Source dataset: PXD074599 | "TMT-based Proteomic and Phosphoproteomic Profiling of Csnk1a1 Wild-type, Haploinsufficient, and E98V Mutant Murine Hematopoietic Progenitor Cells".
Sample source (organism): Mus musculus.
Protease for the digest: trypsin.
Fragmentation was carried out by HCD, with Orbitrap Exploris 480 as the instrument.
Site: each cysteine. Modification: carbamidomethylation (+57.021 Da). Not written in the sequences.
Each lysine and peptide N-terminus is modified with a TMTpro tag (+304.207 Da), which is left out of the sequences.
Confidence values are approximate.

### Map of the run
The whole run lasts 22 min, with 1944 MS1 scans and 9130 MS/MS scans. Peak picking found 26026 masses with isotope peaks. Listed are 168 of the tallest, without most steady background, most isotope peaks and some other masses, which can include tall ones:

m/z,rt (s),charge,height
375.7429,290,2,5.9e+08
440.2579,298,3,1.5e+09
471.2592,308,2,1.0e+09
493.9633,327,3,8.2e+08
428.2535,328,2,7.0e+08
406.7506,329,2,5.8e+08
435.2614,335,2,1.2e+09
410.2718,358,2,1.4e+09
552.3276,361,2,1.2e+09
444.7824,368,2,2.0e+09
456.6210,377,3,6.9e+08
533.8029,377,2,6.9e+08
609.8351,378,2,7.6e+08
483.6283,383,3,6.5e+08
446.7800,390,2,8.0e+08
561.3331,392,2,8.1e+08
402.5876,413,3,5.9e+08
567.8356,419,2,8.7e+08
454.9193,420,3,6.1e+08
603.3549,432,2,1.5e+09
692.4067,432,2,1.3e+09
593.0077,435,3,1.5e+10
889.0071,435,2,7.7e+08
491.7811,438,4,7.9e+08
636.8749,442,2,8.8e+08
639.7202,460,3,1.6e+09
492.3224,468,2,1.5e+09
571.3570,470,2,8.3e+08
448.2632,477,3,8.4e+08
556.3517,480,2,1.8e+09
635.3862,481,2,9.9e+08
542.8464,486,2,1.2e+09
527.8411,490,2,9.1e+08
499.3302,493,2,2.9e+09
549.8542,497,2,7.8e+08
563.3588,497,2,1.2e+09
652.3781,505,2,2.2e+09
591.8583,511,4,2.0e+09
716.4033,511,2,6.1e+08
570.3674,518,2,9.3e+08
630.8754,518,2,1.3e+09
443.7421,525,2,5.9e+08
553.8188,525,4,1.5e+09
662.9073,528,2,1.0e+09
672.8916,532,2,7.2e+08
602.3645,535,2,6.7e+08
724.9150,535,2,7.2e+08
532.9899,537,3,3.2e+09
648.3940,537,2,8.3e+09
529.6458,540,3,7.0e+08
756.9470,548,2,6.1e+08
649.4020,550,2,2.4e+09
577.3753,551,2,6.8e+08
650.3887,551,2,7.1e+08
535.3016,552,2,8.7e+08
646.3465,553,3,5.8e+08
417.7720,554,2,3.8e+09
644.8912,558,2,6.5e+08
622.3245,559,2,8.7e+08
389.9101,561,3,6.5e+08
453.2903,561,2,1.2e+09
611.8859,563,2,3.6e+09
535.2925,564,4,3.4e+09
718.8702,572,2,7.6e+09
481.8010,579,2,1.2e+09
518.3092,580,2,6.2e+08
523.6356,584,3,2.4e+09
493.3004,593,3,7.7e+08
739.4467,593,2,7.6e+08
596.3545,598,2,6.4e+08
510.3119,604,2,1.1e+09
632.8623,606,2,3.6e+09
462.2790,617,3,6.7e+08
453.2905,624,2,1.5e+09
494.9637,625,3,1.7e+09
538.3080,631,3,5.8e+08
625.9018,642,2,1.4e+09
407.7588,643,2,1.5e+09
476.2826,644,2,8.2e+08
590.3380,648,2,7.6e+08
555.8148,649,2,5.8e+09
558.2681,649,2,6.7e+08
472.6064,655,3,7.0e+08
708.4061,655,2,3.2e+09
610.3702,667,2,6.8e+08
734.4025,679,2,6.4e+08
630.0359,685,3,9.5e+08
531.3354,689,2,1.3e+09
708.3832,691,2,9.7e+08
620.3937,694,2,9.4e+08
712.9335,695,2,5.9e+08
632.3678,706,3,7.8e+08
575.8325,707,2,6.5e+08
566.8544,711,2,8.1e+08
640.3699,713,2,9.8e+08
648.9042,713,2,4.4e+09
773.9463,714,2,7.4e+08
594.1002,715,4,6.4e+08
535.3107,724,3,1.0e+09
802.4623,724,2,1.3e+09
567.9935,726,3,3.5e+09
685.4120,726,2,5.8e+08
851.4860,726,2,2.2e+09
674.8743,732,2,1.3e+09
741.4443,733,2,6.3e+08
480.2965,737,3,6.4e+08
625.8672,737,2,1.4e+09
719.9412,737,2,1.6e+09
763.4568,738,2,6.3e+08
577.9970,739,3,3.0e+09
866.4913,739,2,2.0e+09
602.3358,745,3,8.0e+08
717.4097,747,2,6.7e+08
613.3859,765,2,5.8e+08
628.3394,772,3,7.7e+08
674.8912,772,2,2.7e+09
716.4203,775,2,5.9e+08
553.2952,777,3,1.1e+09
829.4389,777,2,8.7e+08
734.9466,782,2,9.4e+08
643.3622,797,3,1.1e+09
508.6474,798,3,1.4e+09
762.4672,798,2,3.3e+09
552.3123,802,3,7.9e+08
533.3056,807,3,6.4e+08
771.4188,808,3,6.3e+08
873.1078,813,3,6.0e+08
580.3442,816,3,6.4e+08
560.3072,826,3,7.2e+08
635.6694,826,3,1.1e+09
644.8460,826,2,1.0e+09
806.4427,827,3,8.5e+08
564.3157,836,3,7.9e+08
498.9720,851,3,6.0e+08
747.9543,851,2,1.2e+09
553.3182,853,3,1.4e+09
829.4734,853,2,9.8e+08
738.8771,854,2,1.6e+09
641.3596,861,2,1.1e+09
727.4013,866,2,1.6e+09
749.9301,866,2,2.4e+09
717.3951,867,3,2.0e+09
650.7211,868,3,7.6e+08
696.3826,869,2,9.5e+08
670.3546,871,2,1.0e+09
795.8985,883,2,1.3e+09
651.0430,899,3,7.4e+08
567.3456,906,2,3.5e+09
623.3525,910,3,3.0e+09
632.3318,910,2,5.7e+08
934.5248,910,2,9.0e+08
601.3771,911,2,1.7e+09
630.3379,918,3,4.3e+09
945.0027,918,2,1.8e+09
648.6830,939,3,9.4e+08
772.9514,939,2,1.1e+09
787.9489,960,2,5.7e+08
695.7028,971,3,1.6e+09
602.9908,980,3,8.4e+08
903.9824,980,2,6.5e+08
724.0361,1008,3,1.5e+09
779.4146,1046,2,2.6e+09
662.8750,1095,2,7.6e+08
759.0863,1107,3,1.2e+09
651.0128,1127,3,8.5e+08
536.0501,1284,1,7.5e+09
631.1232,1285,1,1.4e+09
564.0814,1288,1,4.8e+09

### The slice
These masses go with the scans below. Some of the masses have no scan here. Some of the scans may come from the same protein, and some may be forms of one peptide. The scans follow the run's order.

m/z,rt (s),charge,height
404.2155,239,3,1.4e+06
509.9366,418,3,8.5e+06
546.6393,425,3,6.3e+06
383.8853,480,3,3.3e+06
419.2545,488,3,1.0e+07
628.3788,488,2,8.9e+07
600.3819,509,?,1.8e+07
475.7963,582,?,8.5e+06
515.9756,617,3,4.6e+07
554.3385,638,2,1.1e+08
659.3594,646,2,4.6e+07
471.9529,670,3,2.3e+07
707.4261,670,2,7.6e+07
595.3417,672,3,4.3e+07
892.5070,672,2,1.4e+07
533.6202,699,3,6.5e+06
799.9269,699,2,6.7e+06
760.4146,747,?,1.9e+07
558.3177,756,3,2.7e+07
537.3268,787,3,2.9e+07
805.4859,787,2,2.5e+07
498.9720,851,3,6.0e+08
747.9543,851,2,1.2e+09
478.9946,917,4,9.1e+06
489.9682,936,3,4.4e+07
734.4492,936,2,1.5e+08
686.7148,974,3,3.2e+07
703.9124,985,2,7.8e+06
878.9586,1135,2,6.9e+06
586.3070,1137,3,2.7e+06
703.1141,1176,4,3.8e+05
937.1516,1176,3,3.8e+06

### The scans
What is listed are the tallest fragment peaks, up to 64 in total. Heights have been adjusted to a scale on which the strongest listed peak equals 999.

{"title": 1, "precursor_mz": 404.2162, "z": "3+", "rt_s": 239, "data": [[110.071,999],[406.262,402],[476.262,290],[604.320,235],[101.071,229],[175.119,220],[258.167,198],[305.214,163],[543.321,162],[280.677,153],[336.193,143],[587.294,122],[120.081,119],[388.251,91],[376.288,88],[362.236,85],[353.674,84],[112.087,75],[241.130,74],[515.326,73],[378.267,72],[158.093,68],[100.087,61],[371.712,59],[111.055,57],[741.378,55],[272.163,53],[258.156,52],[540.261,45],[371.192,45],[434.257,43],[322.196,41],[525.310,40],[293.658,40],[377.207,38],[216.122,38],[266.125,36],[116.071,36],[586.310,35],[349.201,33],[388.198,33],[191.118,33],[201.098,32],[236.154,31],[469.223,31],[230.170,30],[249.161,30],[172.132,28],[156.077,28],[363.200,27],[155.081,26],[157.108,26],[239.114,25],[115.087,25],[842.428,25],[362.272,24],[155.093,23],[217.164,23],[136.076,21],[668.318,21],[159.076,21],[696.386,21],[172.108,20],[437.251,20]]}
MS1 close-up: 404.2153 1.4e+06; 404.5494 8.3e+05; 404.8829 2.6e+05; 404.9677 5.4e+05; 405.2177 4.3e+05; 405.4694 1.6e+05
Putative peptide: THQAFM(ox)R, probability 0.95
Source protein: Integrin alpha-4 (Itga4, Q00651)
Peak identities:
101.071,imm Q
110.071,imm H
112.087,imm R-NH3
120.081,imm F
157.108,y1-H2O
158.093,y1-NH3
175.119,y1
258.156,y2-CH4SO
266.125,int. HQ
272.163,b2^2
305.214,cleaved tag
336.193,b3^2
363.200,b4-NH3^2
371.712,b4^2
378.267,a1
406.262,b1
469.223,y3
476.262,y4-CH4SO
515.326,a2
525.310,b2-H2O
540.261,y4
543.321,b2
604.320,y5-CH4SO
668.318,y5
741.378,y6-CH4SO

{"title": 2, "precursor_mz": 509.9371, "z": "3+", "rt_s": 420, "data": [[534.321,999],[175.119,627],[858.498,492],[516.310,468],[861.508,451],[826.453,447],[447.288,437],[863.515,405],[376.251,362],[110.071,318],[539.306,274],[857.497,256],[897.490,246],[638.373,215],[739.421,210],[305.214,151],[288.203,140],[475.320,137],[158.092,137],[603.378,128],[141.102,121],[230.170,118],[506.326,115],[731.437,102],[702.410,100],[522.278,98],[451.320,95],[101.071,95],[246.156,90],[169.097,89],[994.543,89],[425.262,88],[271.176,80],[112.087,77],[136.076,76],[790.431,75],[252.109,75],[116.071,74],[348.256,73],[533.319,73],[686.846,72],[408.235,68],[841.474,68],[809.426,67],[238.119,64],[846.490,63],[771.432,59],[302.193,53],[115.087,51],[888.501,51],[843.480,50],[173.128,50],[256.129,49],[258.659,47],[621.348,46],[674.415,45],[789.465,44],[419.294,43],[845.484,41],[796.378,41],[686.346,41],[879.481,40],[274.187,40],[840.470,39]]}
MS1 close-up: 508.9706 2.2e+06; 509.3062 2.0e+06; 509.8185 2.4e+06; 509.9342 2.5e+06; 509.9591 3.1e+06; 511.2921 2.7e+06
Putative peptide: VRGDNYCALR, probability 0.90
Source protein: Ubiquitin thioesterase otulin (Otulin, Q3UCV8)
Peak identities:
112.087,imm R-NH3
136.076,imm Y
158.092,y1-NH3
175.119,y1
271.176,y2-NH3
288.203,y2
305.214,cleaved tag
796.378,y6
846.490,b5

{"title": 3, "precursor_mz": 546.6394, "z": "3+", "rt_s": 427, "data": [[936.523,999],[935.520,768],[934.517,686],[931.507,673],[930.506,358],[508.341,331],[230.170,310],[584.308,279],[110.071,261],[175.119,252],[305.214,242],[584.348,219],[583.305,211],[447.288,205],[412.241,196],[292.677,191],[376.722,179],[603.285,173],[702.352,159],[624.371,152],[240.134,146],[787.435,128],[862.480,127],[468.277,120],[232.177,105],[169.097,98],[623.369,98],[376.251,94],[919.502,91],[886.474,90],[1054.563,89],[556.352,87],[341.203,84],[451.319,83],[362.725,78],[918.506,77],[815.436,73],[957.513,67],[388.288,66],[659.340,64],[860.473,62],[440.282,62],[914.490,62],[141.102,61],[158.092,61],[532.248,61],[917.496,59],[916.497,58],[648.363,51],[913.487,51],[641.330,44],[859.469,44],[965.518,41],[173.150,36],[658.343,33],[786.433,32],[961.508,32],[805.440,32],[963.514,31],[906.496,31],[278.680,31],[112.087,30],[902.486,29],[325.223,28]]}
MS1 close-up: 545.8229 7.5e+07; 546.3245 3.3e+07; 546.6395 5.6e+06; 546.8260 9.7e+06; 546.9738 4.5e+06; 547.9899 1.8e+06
Putative peptide: AAHPAAIVAAGGGDR, probability 0.99
Source protein: A-kinase anchoring protein 17A (Akap17a, A0AAA9WW07)
Peak identities:
110.071,imm H
112.087,imm R-NH3
158.092,y1-NH3
175.119,y1
240.134,int. PAA
292.677,b3^2
305.214,cleaved tag
341.203,b4^2
376.251,b1
376.722,b5^2
412.241,b6^2
447.288,b2
532.248,y6
556.352,a3
584.348,b3
603.285,y7
702.352,y8
815.436,y9
886.474,y10
957.513,y11
1054.563,y12

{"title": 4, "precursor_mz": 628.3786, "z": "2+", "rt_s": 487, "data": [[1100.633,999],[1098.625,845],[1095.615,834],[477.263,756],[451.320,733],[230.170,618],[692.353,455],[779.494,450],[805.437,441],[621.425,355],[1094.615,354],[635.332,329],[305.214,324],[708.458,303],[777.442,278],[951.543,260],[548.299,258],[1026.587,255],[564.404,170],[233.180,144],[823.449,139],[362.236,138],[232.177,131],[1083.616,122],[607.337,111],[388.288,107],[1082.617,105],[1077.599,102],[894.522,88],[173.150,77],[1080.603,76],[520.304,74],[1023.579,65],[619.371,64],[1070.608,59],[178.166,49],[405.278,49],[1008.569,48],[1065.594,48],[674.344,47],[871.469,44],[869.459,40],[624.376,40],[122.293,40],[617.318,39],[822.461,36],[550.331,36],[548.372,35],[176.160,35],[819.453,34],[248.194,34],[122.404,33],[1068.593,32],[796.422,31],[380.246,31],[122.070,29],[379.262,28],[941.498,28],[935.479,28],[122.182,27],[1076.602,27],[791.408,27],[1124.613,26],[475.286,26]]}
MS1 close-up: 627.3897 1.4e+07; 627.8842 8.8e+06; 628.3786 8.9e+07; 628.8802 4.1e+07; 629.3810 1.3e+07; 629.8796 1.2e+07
Putative peptide: GDASGLK, probability 0.99
Source protein: Mitochondrial import receptor subunit TOM70 (Tomm70, Q9CZW5)
Peak identities:
305.214,cleaved tag
362.236,b1
451.320,y1
477.263,b2
520.304,a3
548.299,b3
564.404,y2
607.337,a4
617.318,b4-H2O
619.371,parent-H2O^2
621.425,y3
635.332,b4
674.344,b5-H2O
692.353,b5
708.458,y4
777.442,a6
779.494,y5
805.437,b6
894.522,y6

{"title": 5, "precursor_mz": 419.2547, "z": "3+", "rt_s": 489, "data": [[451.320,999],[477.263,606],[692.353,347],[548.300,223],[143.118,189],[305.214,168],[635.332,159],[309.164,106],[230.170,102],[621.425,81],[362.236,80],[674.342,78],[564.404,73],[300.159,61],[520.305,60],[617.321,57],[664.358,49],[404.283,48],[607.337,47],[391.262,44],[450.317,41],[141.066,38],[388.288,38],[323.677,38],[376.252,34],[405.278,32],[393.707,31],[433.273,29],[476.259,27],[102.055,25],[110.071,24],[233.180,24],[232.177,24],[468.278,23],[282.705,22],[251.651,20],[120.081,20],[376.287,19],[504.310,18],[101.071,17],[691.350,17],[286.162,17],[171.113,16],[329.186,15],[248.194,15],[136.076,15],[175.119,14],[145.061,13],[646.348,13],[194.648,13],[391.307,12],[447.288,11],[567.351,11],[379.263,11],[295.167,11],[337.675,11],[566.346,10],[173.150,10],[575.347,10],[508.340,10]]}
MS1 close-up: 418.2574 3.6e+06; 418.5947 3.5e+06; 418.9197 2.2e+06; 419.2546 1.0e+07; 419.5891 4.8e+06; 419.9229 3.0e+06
Same neutral mass as scan 4, at another charge and at about the same time. Shared peaks include scan 4's b1, b2, b3, b4, b5, y1, y2 and y3.
Putative peptide: GDASGLK, probability 0.98
Source protein: Mitochondrial import receptor subunit TOM70 (Tomm70, Q9CZW5)
Peak identities:
143.118,int. GL-CO
145.061,int. SG
171.113,int. GL
282.705,y2^2
305.214,cleaved tag
362.236,b1
451.320,y1
477.263,b2
520.305,a3
548.300,b3
564.404,y2
607.337,a4
617.321,b4-H2O
621.425,y3
635.332,b4
664.358,a5
674.342,b5-H2O
692.353,b5

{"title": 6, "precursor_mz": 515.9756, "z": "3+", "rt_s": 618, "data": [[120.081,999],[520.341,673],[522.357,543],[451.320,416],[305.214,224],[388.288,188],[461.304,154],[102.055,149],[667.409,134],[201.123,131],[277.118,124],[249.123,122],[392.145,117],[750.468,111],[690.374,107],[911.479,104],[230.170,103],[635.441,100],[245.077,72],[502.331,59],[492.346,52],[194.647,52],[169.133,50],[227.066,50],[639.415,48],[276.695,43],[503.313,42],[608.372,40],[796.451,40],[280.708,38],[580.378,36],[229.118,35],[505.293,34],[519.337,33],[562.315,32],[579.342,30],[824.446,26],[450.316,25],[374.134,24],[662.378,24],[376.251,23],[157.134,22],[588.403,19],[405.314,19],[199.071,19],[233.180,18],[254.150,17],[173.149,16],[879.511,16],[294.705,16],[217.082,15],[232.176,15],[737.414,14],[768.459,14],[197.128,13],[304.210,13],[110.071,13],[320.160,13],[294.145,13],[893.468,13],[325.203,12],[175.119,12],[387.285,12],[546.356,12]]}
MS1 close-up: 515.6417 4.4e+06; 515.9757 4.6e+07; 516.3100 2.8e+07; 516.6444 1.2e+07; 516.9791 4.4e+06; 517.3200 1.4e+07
Putative peptide: unidentified

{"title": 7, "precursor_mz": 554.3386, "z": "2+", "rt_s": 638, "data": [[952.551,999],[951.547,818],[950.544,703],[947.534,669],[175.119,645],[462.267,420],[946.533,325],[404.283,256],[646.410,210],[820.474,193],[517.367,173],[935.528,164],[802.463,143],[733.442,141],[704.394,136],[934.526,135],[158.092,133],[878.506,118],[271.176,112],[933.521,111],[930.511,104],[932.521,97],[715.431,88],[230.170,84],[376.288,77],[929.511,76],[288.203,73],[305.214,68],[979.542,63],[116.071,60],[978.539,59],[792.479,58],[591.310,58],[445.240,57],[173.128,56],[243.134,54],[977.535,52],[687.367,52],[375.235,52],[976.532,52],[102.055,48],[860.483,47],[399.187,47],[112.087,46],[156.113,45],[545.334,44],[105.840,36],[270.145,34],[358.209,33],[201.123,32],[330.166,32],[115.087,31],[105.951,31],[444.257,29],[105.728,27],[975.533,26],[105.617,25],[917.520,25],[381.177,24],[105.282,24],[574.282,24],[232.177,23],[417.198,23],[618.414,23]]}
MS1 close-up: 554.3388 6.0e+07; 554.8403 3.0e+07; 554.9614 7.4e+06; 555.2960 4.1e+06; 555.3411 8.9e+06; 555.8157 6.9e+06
Putative peptide: VLESSIR, probability 0.99
Source protein: CCR4-NOT transcription complex subunit 1 (Cnot1, Q6ZQ08)
Peak identities:
102.055,imm E
112.087,imm R-NH3
158.092,y1-NH3
175.119,y1
271.176,y2-NH3
288.203,y2
305.214,cleaved tag
330.166,int. LES
358.209,y3-NH3
375.235,y3
376.288,a1
404.283,b1
417.198,int. LESS
444.257,y4-H2O
445.240,y4-NH3
462.267,y4
517.367,b2
545.334,parent-H2O^2
574.282,y5-NH3
591.310,y5
618.414,a3
646.410,b3
687.367,y6-NH3
704.394,y6
715.431,b4-H2O
733.442,b4
792.479,a5
802.463,b5-H2O
820.474,b5

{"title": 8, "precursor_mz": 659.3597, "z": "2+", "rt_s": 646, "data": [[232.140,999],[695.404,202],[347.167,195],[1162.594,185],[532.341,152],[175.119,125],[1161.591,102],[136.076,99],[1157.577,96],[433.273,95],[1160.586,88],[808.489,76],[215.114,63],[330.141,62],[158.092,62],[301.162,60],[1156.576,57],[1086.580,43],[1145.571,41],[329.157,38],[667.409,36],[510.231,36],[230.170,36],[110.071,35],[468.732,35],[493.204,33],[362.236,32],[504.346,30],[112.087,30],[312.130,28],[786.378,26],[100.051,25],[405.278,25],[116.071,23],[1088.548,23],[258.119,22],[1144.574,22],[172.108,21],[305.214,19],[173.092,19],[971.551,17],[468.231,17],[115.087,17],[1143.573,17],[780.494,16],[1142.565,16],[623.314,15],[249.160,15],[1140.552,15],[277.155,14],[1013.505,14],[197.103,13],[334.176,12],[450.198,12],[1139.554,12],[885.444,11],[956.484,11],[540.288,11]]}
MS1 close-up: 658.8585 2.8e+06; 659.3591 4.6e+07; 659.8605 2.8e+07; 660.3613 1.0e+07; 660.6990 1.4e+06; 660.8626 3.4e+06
Putative peptide: GAVYIYN(deam)GR, probability 0.99
Source protein: Integrin alpha-4 (Itga4, Q00651)
Peak identities:
112.087,imm R-NH3
136.076,imm Y
158.092,y1-NH3
175.119,y1
215.114,y2-NH3
232.140,y2
249.160,int. YI-CO
277.155,int. YI
305.214,cleaved tag
329.157,y3-H2O
330.141,y3-NH3
334.176,int. AVY
347.167,y3
362.236,b1
405.278,a2
433.273,b2
493.204,y4-NH3
504.346,a3
510.231,y4
532.341,b3
623.314,y5
667.409,a4
695.404,b4
780.494,a5
786.378,y6
808.489,b5
885.444,y7
956.484,y8
971.551,b6
1086.580,b7

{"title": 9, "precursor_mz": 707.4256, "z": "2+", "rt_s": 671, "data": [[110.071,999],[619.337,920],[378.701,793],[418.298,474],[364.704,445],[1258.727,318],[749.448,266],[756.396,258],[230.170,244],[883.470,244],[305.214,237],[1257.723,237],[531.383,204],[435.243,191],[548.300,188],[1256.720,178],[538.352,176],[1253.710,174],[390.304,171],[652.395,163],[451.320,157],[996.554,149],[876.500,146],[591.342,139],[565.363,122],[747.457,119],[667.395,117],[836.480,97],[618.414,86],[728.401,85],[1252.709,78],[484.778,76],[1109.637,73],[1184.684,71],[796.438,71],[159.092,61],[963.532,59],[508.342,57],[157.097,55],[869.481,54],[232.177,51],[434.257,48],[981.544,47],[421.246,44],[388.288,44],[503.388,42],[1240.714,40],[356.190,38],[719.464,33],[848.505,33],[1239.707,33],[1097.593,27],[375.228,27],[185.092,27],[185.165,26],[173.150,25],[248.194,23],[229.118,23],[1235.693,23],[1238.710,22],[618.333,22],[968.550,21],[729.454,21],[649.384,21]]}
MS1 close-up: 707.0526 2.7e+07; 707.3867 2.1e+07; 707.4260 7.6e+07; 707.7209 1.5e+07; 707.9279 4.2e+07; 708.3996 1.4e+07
Putative peptide: LISEESK, probability 0.55 / LLSEESK, probability 0.40
The I/L forms fit the peaks equally well.
Source protein: SEC23-interacting protein (Sec23ip, G3X928) (or a close relative)
Peak identities (top candidate):
305.214,cleaved tag
390.304,a1
418.298,b1
451.320,y1
503.388,a2
531.383,b2
538.352,y2
618.414,b3
649.384,y3-H2O
667.395,y3
719.464,a4
729.454,b4-H2O
747.457,b4
796.438,y4
848.505,a5
876.500,b5
883.470,y5
963.532,b6
996.554,y6

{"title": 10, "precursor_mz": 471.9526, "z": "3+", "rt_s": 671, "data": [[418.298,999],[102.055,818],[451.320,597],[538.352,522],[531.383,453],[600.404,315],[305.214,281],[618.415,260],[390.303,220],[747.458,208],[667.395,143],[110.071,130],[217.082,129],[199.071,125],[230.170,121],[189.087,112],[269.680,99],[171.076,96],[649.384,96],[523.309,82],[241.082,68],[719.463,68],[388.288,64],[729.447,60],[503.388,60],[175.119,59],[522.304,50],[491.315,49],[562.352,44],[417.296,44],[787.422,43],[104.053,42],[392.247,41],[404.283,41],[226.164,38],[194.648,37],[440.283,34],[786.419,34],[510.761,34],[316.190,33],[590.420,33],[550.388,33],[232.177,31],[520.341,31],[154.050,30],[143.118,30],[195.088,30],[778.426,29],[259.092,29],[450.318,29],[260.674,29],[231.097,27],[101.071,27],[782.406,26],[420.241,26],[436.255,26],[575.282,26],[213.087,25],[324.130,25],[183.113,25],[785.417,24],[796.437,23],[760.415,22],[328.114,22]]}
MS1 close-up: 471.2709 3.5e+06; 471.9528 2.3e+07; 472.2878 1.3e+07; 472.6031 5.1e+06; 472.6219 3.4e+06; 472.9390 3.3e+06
Putative peptide: LISEESK, probability 0.55 / LLSEESK, probability 0.40
The I/L forms fit the peaks equally well.
Source protein: SEC23-interacting protein (Sec23ip, G3X928) (or a close relative)
Peak identities (top candidate):
102.055,imm E
189.087,int. SE-CO
199.071,int. SE-H2O
217.082,int. SE
226.164,y1^2
231.097,int. EE-CO
241.082,int. EE-H2O
259.092,int. EE
260.674,y2-H2O^2
269.680,y2^2
305.214,cleaved tag
390.303,a1
418.298,b1
451.320,y1
503.388,a2
520.341,y2-H2O
531.383,b2
538.352,y2
590.420,a3
600.404,b3-H2O
618.415,b3
649.384,y3-H2O
667.395,y3
719.463,a4
729.447,b4-H2O
747.458,b4
778.426,y4-H2O
796.437,y4

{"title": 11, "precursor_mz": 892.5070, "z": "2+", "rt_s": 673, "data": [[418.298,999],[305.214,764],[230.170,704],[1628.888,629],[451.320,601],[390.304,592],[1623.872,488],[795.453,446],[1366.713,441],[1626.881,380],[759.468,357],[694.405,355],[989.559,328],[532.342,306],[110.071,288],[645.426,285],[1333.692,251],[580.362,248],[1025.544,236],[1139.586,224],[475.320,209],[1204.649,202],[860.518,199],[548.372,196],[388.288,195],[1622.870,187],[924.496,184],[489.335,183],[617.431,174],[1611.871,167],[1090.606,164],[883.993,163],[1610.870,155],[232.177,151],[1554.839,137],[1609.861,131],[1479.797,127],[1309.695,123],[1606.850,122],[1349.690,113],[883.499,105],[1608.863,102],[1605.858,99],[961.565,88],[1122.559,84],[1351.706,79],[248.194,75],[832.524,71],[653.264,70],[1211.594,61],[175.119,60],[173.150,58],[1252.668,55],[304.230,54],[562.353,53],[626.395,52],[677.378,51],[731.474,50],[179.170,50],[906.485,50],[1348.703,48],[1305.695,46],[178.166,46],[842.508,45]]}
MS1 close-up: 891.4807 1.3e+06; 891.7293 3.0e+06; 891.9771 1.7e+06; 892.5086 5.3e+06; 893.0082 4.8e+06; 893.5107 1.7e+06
Putative peptide: IGGLNTETNEK, probability 0.99
Source protein: RNA binding motif protein, X-linked-like-1 (Rbmxl1, Q91VM5) (or a close relative)
Peak identities:
305.214,cleaved tag
390.304,a1
418.298,b1
451.320,y1
475.320,b2
532.342,b3
562.353,y2-H2O
580.362,y2
617.431,a4
645.426,b4
677.378,y3-NH3
694.405,y3
731.474,a5
759.468,b5
795.453,y4
832.524,a6
842.508,b6-H2O
860.518,b6
883.499,parent-H2O^2
883.993,parent-NH3^2
906.485,y5-H2O
924.496,y5
961.565,a7
989.559,b7
1025.544,y6
1090.606,b8
1122.559,y7-NH3
1139.586,y7
1204.649,b9
1252.668,y8
1305.695,a10
1309.695,y9
1333.692,b10
1348.703,y10-H2O
1349.690,y10-NH3
1366.713,y10

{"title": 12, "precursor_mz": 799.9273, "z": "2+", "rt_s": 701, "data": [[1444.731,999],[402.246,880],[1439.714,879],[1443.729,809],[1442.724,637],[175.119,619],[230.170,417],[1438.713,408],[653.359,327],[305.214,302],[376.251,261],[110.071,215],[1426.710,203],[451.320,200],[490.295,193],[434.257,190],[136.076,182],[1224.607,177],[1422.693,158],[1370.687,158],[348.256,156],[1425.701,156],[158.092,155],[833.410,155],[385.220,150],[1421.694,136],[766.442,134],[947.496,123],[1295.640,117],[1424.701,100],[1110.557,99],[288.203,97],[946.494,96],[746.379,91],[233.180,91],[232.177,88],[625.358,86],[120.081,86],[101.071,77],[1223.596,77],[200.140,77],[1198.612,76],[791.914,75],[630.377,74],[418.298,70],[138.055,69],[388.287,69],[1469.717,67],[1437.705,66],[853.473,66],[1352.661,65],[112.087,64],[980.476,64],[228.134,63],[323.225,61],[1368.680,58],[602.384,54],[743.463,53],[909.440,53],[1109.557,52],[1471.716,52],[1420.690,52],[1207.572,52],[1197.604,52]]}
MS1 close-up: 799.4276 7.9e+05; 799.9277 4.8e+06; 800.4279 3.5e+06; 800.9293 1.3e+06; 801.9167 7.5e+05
Putative peptide: ANYISSAADNIR, probability 0.99
Source protein: Golgin subfamily A member 5 (Golga5, Q9QYE6)
Peak identities:
112.087,imm R-NH3
136.076,imm Y
158.092,y1-NH3
175.119,y1
288.203,y2
305.214,cleaved tag
348.256,a1
376.251,b1
385.220,y3-NH3
402.246,y3
490.295,b2
625.358,a3
653.359,b3
746.379,y7
766.442,b4
833.410,y8
853.473,b5
946.494,y9
1109.557,y10
1197.604,b9
1198.612,b9 iso1
1223.596,y11

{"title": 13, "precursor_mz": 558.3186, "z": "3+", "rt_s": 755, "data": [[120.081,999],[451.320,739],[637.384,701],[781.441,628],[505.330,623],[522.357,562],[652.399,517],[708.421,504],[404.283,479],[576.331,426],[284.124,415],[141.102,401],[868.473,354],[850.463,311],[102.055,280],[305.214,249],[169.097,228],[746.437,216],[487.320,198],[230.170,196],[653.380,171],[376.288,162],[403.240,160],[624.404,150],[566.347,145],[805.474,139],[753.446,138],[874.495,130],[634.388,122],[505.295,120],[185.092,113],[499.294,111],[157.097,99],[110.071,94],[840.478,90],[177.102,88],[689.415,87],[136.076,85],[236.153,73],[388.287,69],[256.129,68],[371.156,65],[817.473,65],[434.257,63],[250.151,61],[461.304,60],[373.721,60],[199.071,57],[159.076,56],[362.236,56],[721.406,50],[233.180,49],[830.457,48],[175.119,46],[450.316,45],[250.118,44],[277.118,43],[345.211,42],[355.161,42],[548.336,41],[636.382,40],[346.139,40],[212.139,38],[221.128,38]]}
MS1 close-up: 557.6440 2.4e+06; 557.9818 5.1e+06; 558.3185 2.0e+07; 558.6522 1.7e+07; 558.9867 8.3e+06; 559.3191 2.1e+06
Putative peptide: VTFESPADAK, probability 0.99
Source protein: RNA binding motif protein, X-linked-like-1 (Rbmxl1, Q91VM5) (or a close relative)
Peak identities:
102.055,imm E
120.081,imm F
141.102,int. PA-CO
157.097,int. SP-CO
169.097,int. PA
185.092,int. SP
256.129,int. SPA
277.118,int. FE
284.124,int. PAD
305.214,cleaved tag
355.161,int. PADA
371.156,int. SPAD
376.288,a1
403.240,y5^2
404.283,b1
451.320,y1
487.320,b2-H2O
505.330,b2
522.357,y2
624.404,a3
634.388,b3-H2O
637.384,y3
652.399,b3
708.421,y4
753.446,a4
781.441,b4
805.474,y5
840.478,a5
850.463,b5-H2O
868.473,b5
874.495,y6-H2O

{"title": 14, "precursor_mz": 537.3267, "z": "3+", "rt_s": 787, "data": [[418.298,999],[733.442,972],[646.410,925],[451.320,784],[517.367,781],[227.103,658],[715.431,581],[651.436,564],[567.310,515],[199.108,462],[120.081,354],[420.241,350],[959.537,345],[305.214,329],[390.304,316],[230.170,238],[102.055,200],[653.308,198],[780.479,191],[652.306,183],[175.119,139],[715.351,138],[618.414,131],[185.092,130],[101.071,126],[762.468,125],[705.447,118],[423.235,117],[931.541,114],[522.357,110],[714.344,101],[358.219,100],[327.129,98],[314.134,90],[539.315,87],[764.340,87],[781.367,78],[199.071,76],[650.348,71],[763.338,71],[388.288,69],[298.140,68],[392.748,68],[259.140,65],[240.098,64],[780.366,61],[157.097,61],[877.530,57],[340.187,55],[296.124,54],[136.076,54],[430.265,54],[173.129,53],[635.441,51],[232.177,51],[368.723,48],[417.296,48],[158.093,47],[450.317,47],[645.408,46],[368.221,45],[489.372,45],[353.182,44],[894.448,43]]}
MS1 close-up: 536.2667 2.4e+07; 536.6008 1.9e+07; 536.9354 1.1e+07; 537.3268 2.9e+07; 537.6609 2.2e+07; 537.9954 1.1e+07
Putative peptide: IVESPELSK, probability 0.99
Source protein: SEC23-interacting protein (Sec23ip, G3X928)
Peak identities:
102.055,imm E
157.097,int. SP-CO
185.092,int. SP
199.108,int. PE-CO
227.103,int. PE
296.124,int. ESP-H2O
305.214,cleaved tag
314.134,int. ESP
340.187,int. PEL
390.304,a1
418.298,b1
430.265,y5-H2O^2
451.320,y1
489.372,a2
517.367,b2
618.414,a3
646.410,b3
651.436,y3
705.447,a4
715.431,b4-H2O
733.442,b4
762.468,y4-H2O
780.479,y4
877.530,y5
931.541,a6
959.537,b6

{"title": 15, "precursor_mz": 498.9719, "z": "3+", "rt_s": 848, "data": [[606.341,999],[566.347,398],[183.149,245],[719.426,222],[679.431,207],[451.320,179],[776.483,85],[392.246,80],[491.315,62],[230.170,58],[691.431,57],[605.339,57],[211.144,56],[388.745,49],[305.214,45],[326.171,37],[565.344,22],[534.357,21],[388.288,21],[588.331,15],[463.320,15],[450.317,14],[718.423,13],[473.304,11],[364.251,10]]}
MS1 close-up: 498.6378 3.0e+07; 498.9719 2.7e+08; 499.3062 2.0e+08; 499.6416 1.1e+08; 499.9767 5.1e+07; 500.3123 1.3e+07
Putative peptide: TAELPLDK, probability 0.99
Source protein: Metal-response element-binding transcription factor 2 (Mtf2, Q02395)
Peak identities:
183.149,int. LP-CO
211.144,int. LP
305.214,cleaved tag
326.171,int. PLD
388.745,y4^2
451.320,y1
566.347,y2
588.331,b3-H2O
606.341,b3
679.431,y3
691.431,a4
719.426,b4
776.483,y4

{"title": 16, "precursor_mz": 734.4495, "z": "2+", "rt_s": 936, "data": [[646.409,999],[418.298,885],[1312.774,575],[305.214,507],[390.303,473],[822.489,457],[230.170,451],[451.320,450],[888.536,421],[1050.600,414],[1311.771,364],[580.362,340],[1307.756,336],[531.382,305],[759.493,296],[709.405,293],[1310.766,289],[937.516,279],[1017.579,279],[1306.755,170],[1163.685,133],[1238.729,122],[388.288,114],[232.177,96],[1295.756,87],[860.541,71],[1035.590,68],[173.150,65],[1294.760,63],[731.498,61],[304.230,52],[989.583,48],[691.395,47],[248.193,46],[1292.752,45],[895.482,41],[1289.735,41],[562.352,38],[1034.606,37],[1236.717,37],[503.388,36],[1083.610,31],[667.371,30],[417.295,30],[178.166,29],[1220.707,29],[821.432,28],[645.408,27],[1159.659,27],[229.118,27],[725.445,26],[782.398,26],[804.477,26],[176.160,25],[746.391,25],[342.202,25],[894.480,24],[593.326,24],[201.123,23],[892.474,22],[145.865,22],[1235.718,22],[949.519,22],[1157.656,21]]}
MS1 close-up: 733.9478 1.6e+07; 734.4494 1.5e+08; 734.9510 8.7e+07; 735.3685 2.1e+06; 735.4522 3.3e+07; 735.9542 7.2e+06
Putative peptide: ILDLEEK, probability 0.99
Source protein: Integrin alpha-4 (Itga4, Q00651)
Peak identities:
201.123,int. LD-CO
229.118,int. LD
305.214,cleaved tag
342.202,int. LDL
390.303,a1
418.298,b1
451.320,y1
503.388,a2
531.382,b2
562.352,y2-H2O
580.362,y2
646.409,b3
691.395,y3-H2O
709.405,y3
725.445,parent-H2O^2
731.498,a4
759.493,b4
804.477,y4-H2O
822.489,y4
860.541,a5
888.536,b5
937.516,y5
989.583,a6
1017.579,b6
1050.600,y6

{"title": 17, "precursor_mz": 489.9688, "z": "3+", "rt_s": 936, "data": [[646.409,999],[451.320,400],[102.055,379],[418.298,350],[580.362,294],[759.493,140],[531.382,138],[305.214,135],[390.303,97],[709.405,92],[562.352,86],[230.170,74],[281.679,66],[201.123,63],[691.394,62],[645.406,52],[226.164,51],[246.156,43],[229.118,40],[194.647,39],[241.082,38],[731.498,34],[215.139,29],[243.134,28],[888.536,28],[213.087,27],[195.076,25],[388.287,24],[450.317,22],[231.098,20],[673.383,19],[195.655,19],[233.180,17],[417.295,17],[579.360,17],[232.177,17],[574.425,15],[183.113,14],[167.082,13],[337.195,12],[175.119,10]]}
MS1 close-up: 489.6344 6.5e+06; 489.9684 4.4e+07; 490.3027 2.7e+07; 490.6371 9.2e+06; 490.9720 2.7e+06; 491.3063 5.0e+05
The same neutral mass as scan 16, in a different charge state and at about the same time. Shared peaks include scan 16's b1, b2, b3, b4, b5, y1, y2 and y3.
Putative peptide: ILDLEEK, probability 0.99
Source protein: Integrin alpha-4 (Itga4, Q00651)
Peak identities:
102.055,imm E
201.123,int. LD-CO
215.139,int. LE-CO
226.164,y1^2
229.118,int. LD
243.134,int. LE
281.679,y2-H2O^2
305.214,cleaved tag
390.303,a1
418.298,b1
451.320,y1
531.382,b2
562.352,y2-H2O
580.362,y2
646.409,b3
691.394,y3-H2O
709.405,y3
731.498,a4
759.493,b4
888.536,b5

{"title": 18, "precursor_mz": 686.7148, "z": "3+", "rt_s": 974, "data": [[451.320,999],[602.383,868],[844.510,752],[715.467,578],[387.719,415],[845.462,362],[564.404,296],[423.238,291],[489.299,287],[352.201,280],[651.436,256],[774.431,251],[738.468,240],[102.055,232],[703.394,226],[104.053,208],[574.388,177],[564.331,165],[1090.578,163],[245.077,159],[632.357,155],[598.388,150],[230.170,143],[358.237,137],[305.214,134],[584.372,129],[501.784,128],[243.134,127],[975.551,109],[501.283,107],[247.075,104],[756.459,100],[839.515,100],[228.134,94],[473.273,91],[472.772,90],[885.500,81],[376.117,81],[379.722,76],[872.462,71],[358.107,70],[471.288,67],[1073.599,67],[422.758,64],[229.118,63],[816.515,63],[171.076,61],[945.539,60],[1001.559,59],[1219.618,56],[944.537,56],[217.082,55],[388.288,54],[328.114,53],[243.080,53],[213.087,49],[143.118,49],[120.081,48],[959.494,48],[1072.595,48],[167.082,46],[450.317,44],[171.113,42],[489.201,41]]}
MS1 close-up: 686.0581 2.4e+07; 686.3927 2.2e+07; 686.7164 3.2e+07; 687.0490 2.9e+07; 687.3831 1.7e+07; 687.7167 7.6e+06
Putative peptide: PSILEMDETSSLK, probability 0.99
Source protein: Integrin alpha-4 (Itga4, Q00651)
Peak identities:
102.055,imm E
104.053,imm M
217.082,int. DE-CO
243.134,int. LE
245.077,int. DE
247.075,int. MD
305.214,cleaved tag
358.107,int. EMD-H2O
376.117,int. EMD
451.320,y1
471.288,b2-H2O
489.201,int. LEMD
489.299,b2
564.404,y2
574.388,a3
584.372,b3-H2O
602.383,b3
651.436,y3
715.467,b4
738.468,y4
816.515,a5
839.515,y5
844.510,b5
975.551,b6
1090.578,b7
1219.618,b8

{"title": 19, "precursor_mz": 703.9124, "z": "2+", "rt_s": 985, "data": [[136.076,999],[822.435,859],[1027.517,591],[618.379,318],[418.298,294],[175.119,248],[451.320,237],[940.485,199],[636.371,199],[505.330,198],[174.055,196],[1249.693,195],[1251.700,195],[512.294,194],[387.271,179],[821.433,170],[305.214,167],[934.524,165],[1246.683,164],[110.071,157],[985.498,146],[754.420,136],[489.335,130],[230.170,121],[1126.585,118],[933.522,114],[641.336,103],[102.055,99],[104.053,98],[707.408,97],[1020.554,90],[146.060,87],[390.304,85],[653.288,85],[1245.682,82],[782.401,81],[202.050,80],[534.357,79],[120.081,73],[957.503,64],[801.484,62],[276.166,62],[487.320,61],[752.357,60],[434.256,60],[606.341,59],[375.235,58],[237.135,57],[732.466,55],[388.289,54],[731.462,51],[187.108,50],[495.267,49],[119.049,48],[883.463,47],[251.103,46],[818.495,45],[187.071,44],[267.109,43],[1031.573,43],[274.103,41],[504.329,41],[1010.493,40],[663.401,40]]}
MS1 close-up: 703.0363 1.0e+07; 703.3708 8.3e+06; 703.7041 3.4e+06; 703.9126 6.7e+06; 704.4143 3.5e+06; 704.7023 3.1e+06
Putative peptide: ATEVLSDVLR, probability 0.90
Source protein: Transport and Golgi organization protein 6 homolog (Tango6, Q8C3S2)
Peak identities:
102.055,imm E
175.119,y1
305.214,cleaved tag
387.271,y3
606.341,b3
801.484,y7
818.495,b5
1020.554,b7
1031.573,y9

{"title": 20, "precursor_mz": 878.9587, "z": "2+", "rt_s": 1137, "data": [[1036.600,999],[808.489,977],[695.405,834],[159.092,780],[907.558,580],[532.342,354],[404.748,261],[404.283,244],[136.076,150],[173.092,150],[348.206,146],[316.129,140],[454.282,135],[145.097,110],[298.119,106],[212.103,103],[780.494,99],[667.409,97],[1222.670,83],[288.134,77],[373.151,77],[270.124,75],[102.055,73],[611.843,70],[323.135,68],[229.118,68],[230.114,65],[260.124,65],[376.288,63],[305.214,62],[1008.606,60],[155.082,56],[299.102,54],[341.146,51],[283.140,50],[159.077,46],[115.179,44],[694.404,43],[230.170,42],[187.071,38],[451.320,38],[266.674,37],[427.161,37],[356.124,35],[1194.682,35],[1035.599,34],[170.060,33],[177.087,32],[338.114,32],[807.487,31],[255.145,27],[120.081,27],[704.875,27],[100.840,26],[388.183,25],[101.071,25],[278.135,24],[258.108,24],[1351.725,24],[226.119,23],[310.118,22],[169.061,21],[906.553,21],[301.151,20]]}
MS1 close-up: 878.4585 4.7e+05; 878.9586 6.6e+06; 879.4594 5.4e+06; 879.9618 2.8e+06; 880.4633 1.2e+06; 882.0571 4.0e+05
Putative peptide: VQYLVEWEGATAS, probability 0.99
Source protein: Metal-response element-binding transcription factor 2 (Mtf2, Q02395)
Peak identities:
101.071,imm Q
102.055,imm E
136.076,imm Y
145.097,int. AT-CO
155.082,int. AT-H2O
159.077,y2-H2O
159.092,imm W
169.061,int. EG-H2O
173.092,int. AT
177.087,y2
187.071,int. EG
212.103,int. GAT-H2O
229.118,int. VE
230.114,int. GAT
258.108,int. EGA
260.124,y3-H2O
278.135,y3
288.134,int. EW-CO
298.119,int. EW-H2O
301.151,int. GATA
305.214,cleaved tag
316.129,int. EW
373.151,int. WEG
376.288,a1
388.183,y5-H2O
404.283,b1
532.342,b2
667.409,a3
695.405,b3
780.494,a4
808.489,b4
907.558,b5
1008.606,a6
1036.600,b6
1194.682,a7
1222.670,b7
1351.725,b8

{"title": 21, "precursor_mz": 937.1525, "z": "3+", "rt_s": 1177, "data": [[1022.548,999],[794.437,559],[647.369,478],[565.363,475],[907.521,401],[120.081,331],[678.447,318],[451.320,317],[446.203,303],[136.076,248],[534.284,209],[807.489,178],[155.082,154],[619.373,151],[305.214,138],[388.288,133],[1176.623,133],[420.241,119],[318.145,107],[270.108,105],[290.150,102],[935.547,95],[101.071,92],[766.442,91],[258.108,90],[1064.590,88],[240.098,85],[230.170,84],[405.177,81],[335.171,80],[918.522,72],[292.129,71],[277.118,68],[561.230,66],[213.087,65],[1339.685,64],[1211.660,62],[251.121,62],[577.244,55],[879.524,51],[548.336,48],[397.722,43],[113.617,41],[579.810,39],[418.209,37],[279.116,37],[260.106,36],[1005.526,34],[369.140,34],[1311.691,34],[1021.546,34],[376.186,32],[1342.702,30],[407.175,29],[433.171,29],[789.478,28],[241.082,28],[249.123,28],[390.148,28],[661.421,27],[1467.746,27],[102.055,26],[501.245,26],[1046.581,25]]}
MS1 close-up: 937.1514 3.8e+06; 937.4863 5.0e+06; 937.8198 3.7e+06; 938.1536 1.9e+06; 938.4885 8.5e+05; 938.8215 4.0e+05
Putative peptide: DNIFIDPGYQMFEQELNK, probability 0.99
Source protein: Zinc finger MYM-type protein 2 (Zmym2, Q9CU65)
Peak identities:
101.071,imm Q
102.055,imm E
120.081,imm F
136.076,imm Y
155.082,int. PG
213.087,int. DP
240.098,int. EQ-H2O
249.123,int. FE-CO
251.121,int. MF-CO
258.108,int. EQ
260.106,int. QM
270.108,int. DPG
277.118,int. FE
279.116,int. MF
292.129,int. YQ
305.214,cleaved tag
318.145,int. PGY
376.186,int. FID
405.177,int. FEQ
407.175,int. QMF
420.241,b1
433.171,int. DPGY
446.203,int. PGYQ
451.320,y1
534.284,b2
548.336,y2-NH3
565.363,y2
577.244,int. PGYQM
619.373,a3
647.369,b3
661.421,y3-NH3
678.447,y3
766.442,a4
789.478,y4-H2O
794.437,b4
807.489,y4
879.524,a5
907.521,b5
918.522,y5-NH3
935.547,y5
1005.526,b6-NH3
1022.548,b6
1046.581,y6-H2O
1064.590,y6
1176.623,b8
1211.660,y7
1311.691,a9
1339.685,b9
1342.702,y8
1467.746,b10

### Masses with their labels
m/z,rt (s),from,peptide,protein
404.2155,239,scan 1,THQAFM(ox)R,Itga4
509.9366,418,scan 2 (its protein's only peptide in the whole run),VRGDNYCALR,Otulin (rests on one peptide)
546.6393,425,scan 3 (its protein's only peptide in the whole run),AAHPAAIVAAGGGDR,Akap17a (rests on one peptide)
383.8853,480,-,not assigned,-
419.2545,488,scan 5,GDASGLK,Tomm70
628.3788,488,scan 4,GDASGLK,Tomm70
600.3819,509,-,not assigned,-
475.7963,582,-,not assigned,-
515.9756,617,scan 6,not assigned,-
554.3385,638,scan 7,VLESSIR,Cnot1
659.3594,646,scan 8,GAVYIYN(deam)GR,Itga4
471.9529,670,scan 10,LISEESK (I or L uncertain),Sec23ip (or a close relative)
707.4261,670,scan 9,LISEESK (I or L uncertain),Sec23ip (or a close relative)
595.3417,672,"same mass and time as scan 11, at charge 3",IGGLNTETNEK,Rbmxl1 (or a close relative)
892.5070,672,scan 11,IGGLNTETNEK,Rbmxl1 (or a close relative)
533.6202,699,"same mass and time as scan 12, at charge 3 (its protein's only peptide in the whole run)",ANYISSAADNIR,Golga5 (rests on one peptide)
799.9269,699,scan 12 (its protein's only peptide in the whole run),ANYISSAADNIR,Golga5 (rests on one peptide)
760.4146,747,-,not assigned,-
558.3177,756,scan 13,VTFESPADAK,Rbmxl1 (or a close relative)
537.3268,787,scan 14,IVESPELSK,Sec23ip
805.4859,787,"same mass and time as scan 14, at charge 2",IVESPELSK,Sec23ip
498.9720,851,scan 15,TAELPLDK,Mtf2
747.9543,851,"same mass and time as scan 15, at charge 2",TAELPLDK,Mtf2
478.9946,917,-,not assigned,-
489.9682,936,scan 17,ILDLEEK,Itga4
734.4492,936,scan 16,ILDLEEK,Itga4
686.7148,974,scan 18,PSILEMDETSSLK,Itga4
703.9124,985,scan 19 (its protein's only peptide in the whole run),ATEVLSDVLR,Tango6 (rests on one peptide)
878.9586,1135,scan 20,VQYLVEWEGATAS,Mtf2
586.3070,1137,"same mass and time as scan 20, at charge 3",VQYLVEWEGATAS,Mtf2
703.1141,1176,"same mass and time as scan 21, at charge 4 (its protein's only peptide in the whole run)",DNIFIDPGYQMFEQELNK,Zmym2 (rests on one peptide)
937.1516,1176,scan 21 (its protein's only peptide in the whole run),DNIFIDPGYQMFEQELNK,Zmym2 (rests on one peptide)

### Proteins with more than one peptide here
- Scans 1, 8, 16, 17 and 18: 4 peptides of Integrin alpha-4 (Itga4, Q00651). These scans cover residues 405-413, 566-572, 695-701 and 930-942 of its 1039 residues.
- Scans 9, 10 and 14: 2 peptides of SEC23-interacting protein (Sec23ip, G3X928). These scans cover residues 620-626 and 921-929 of its 998 residues. 1 of the peptides could also come from a close relative.
- Scans 11 and 13: 2 peptides of RNA binding motif protein, X-linked-like-1 (Rbmxl1, Q91VM5). These scans cover residues 12-22 and 54-63 of its 388 residues. Each could also come from a close relative.
- Scans 15 and 20: 2 peptides of Metal-response element-binding transcription factor 2 (Mtf2, Q02395). These scans cover residues 417-424 and 581-593 of its 593 residues.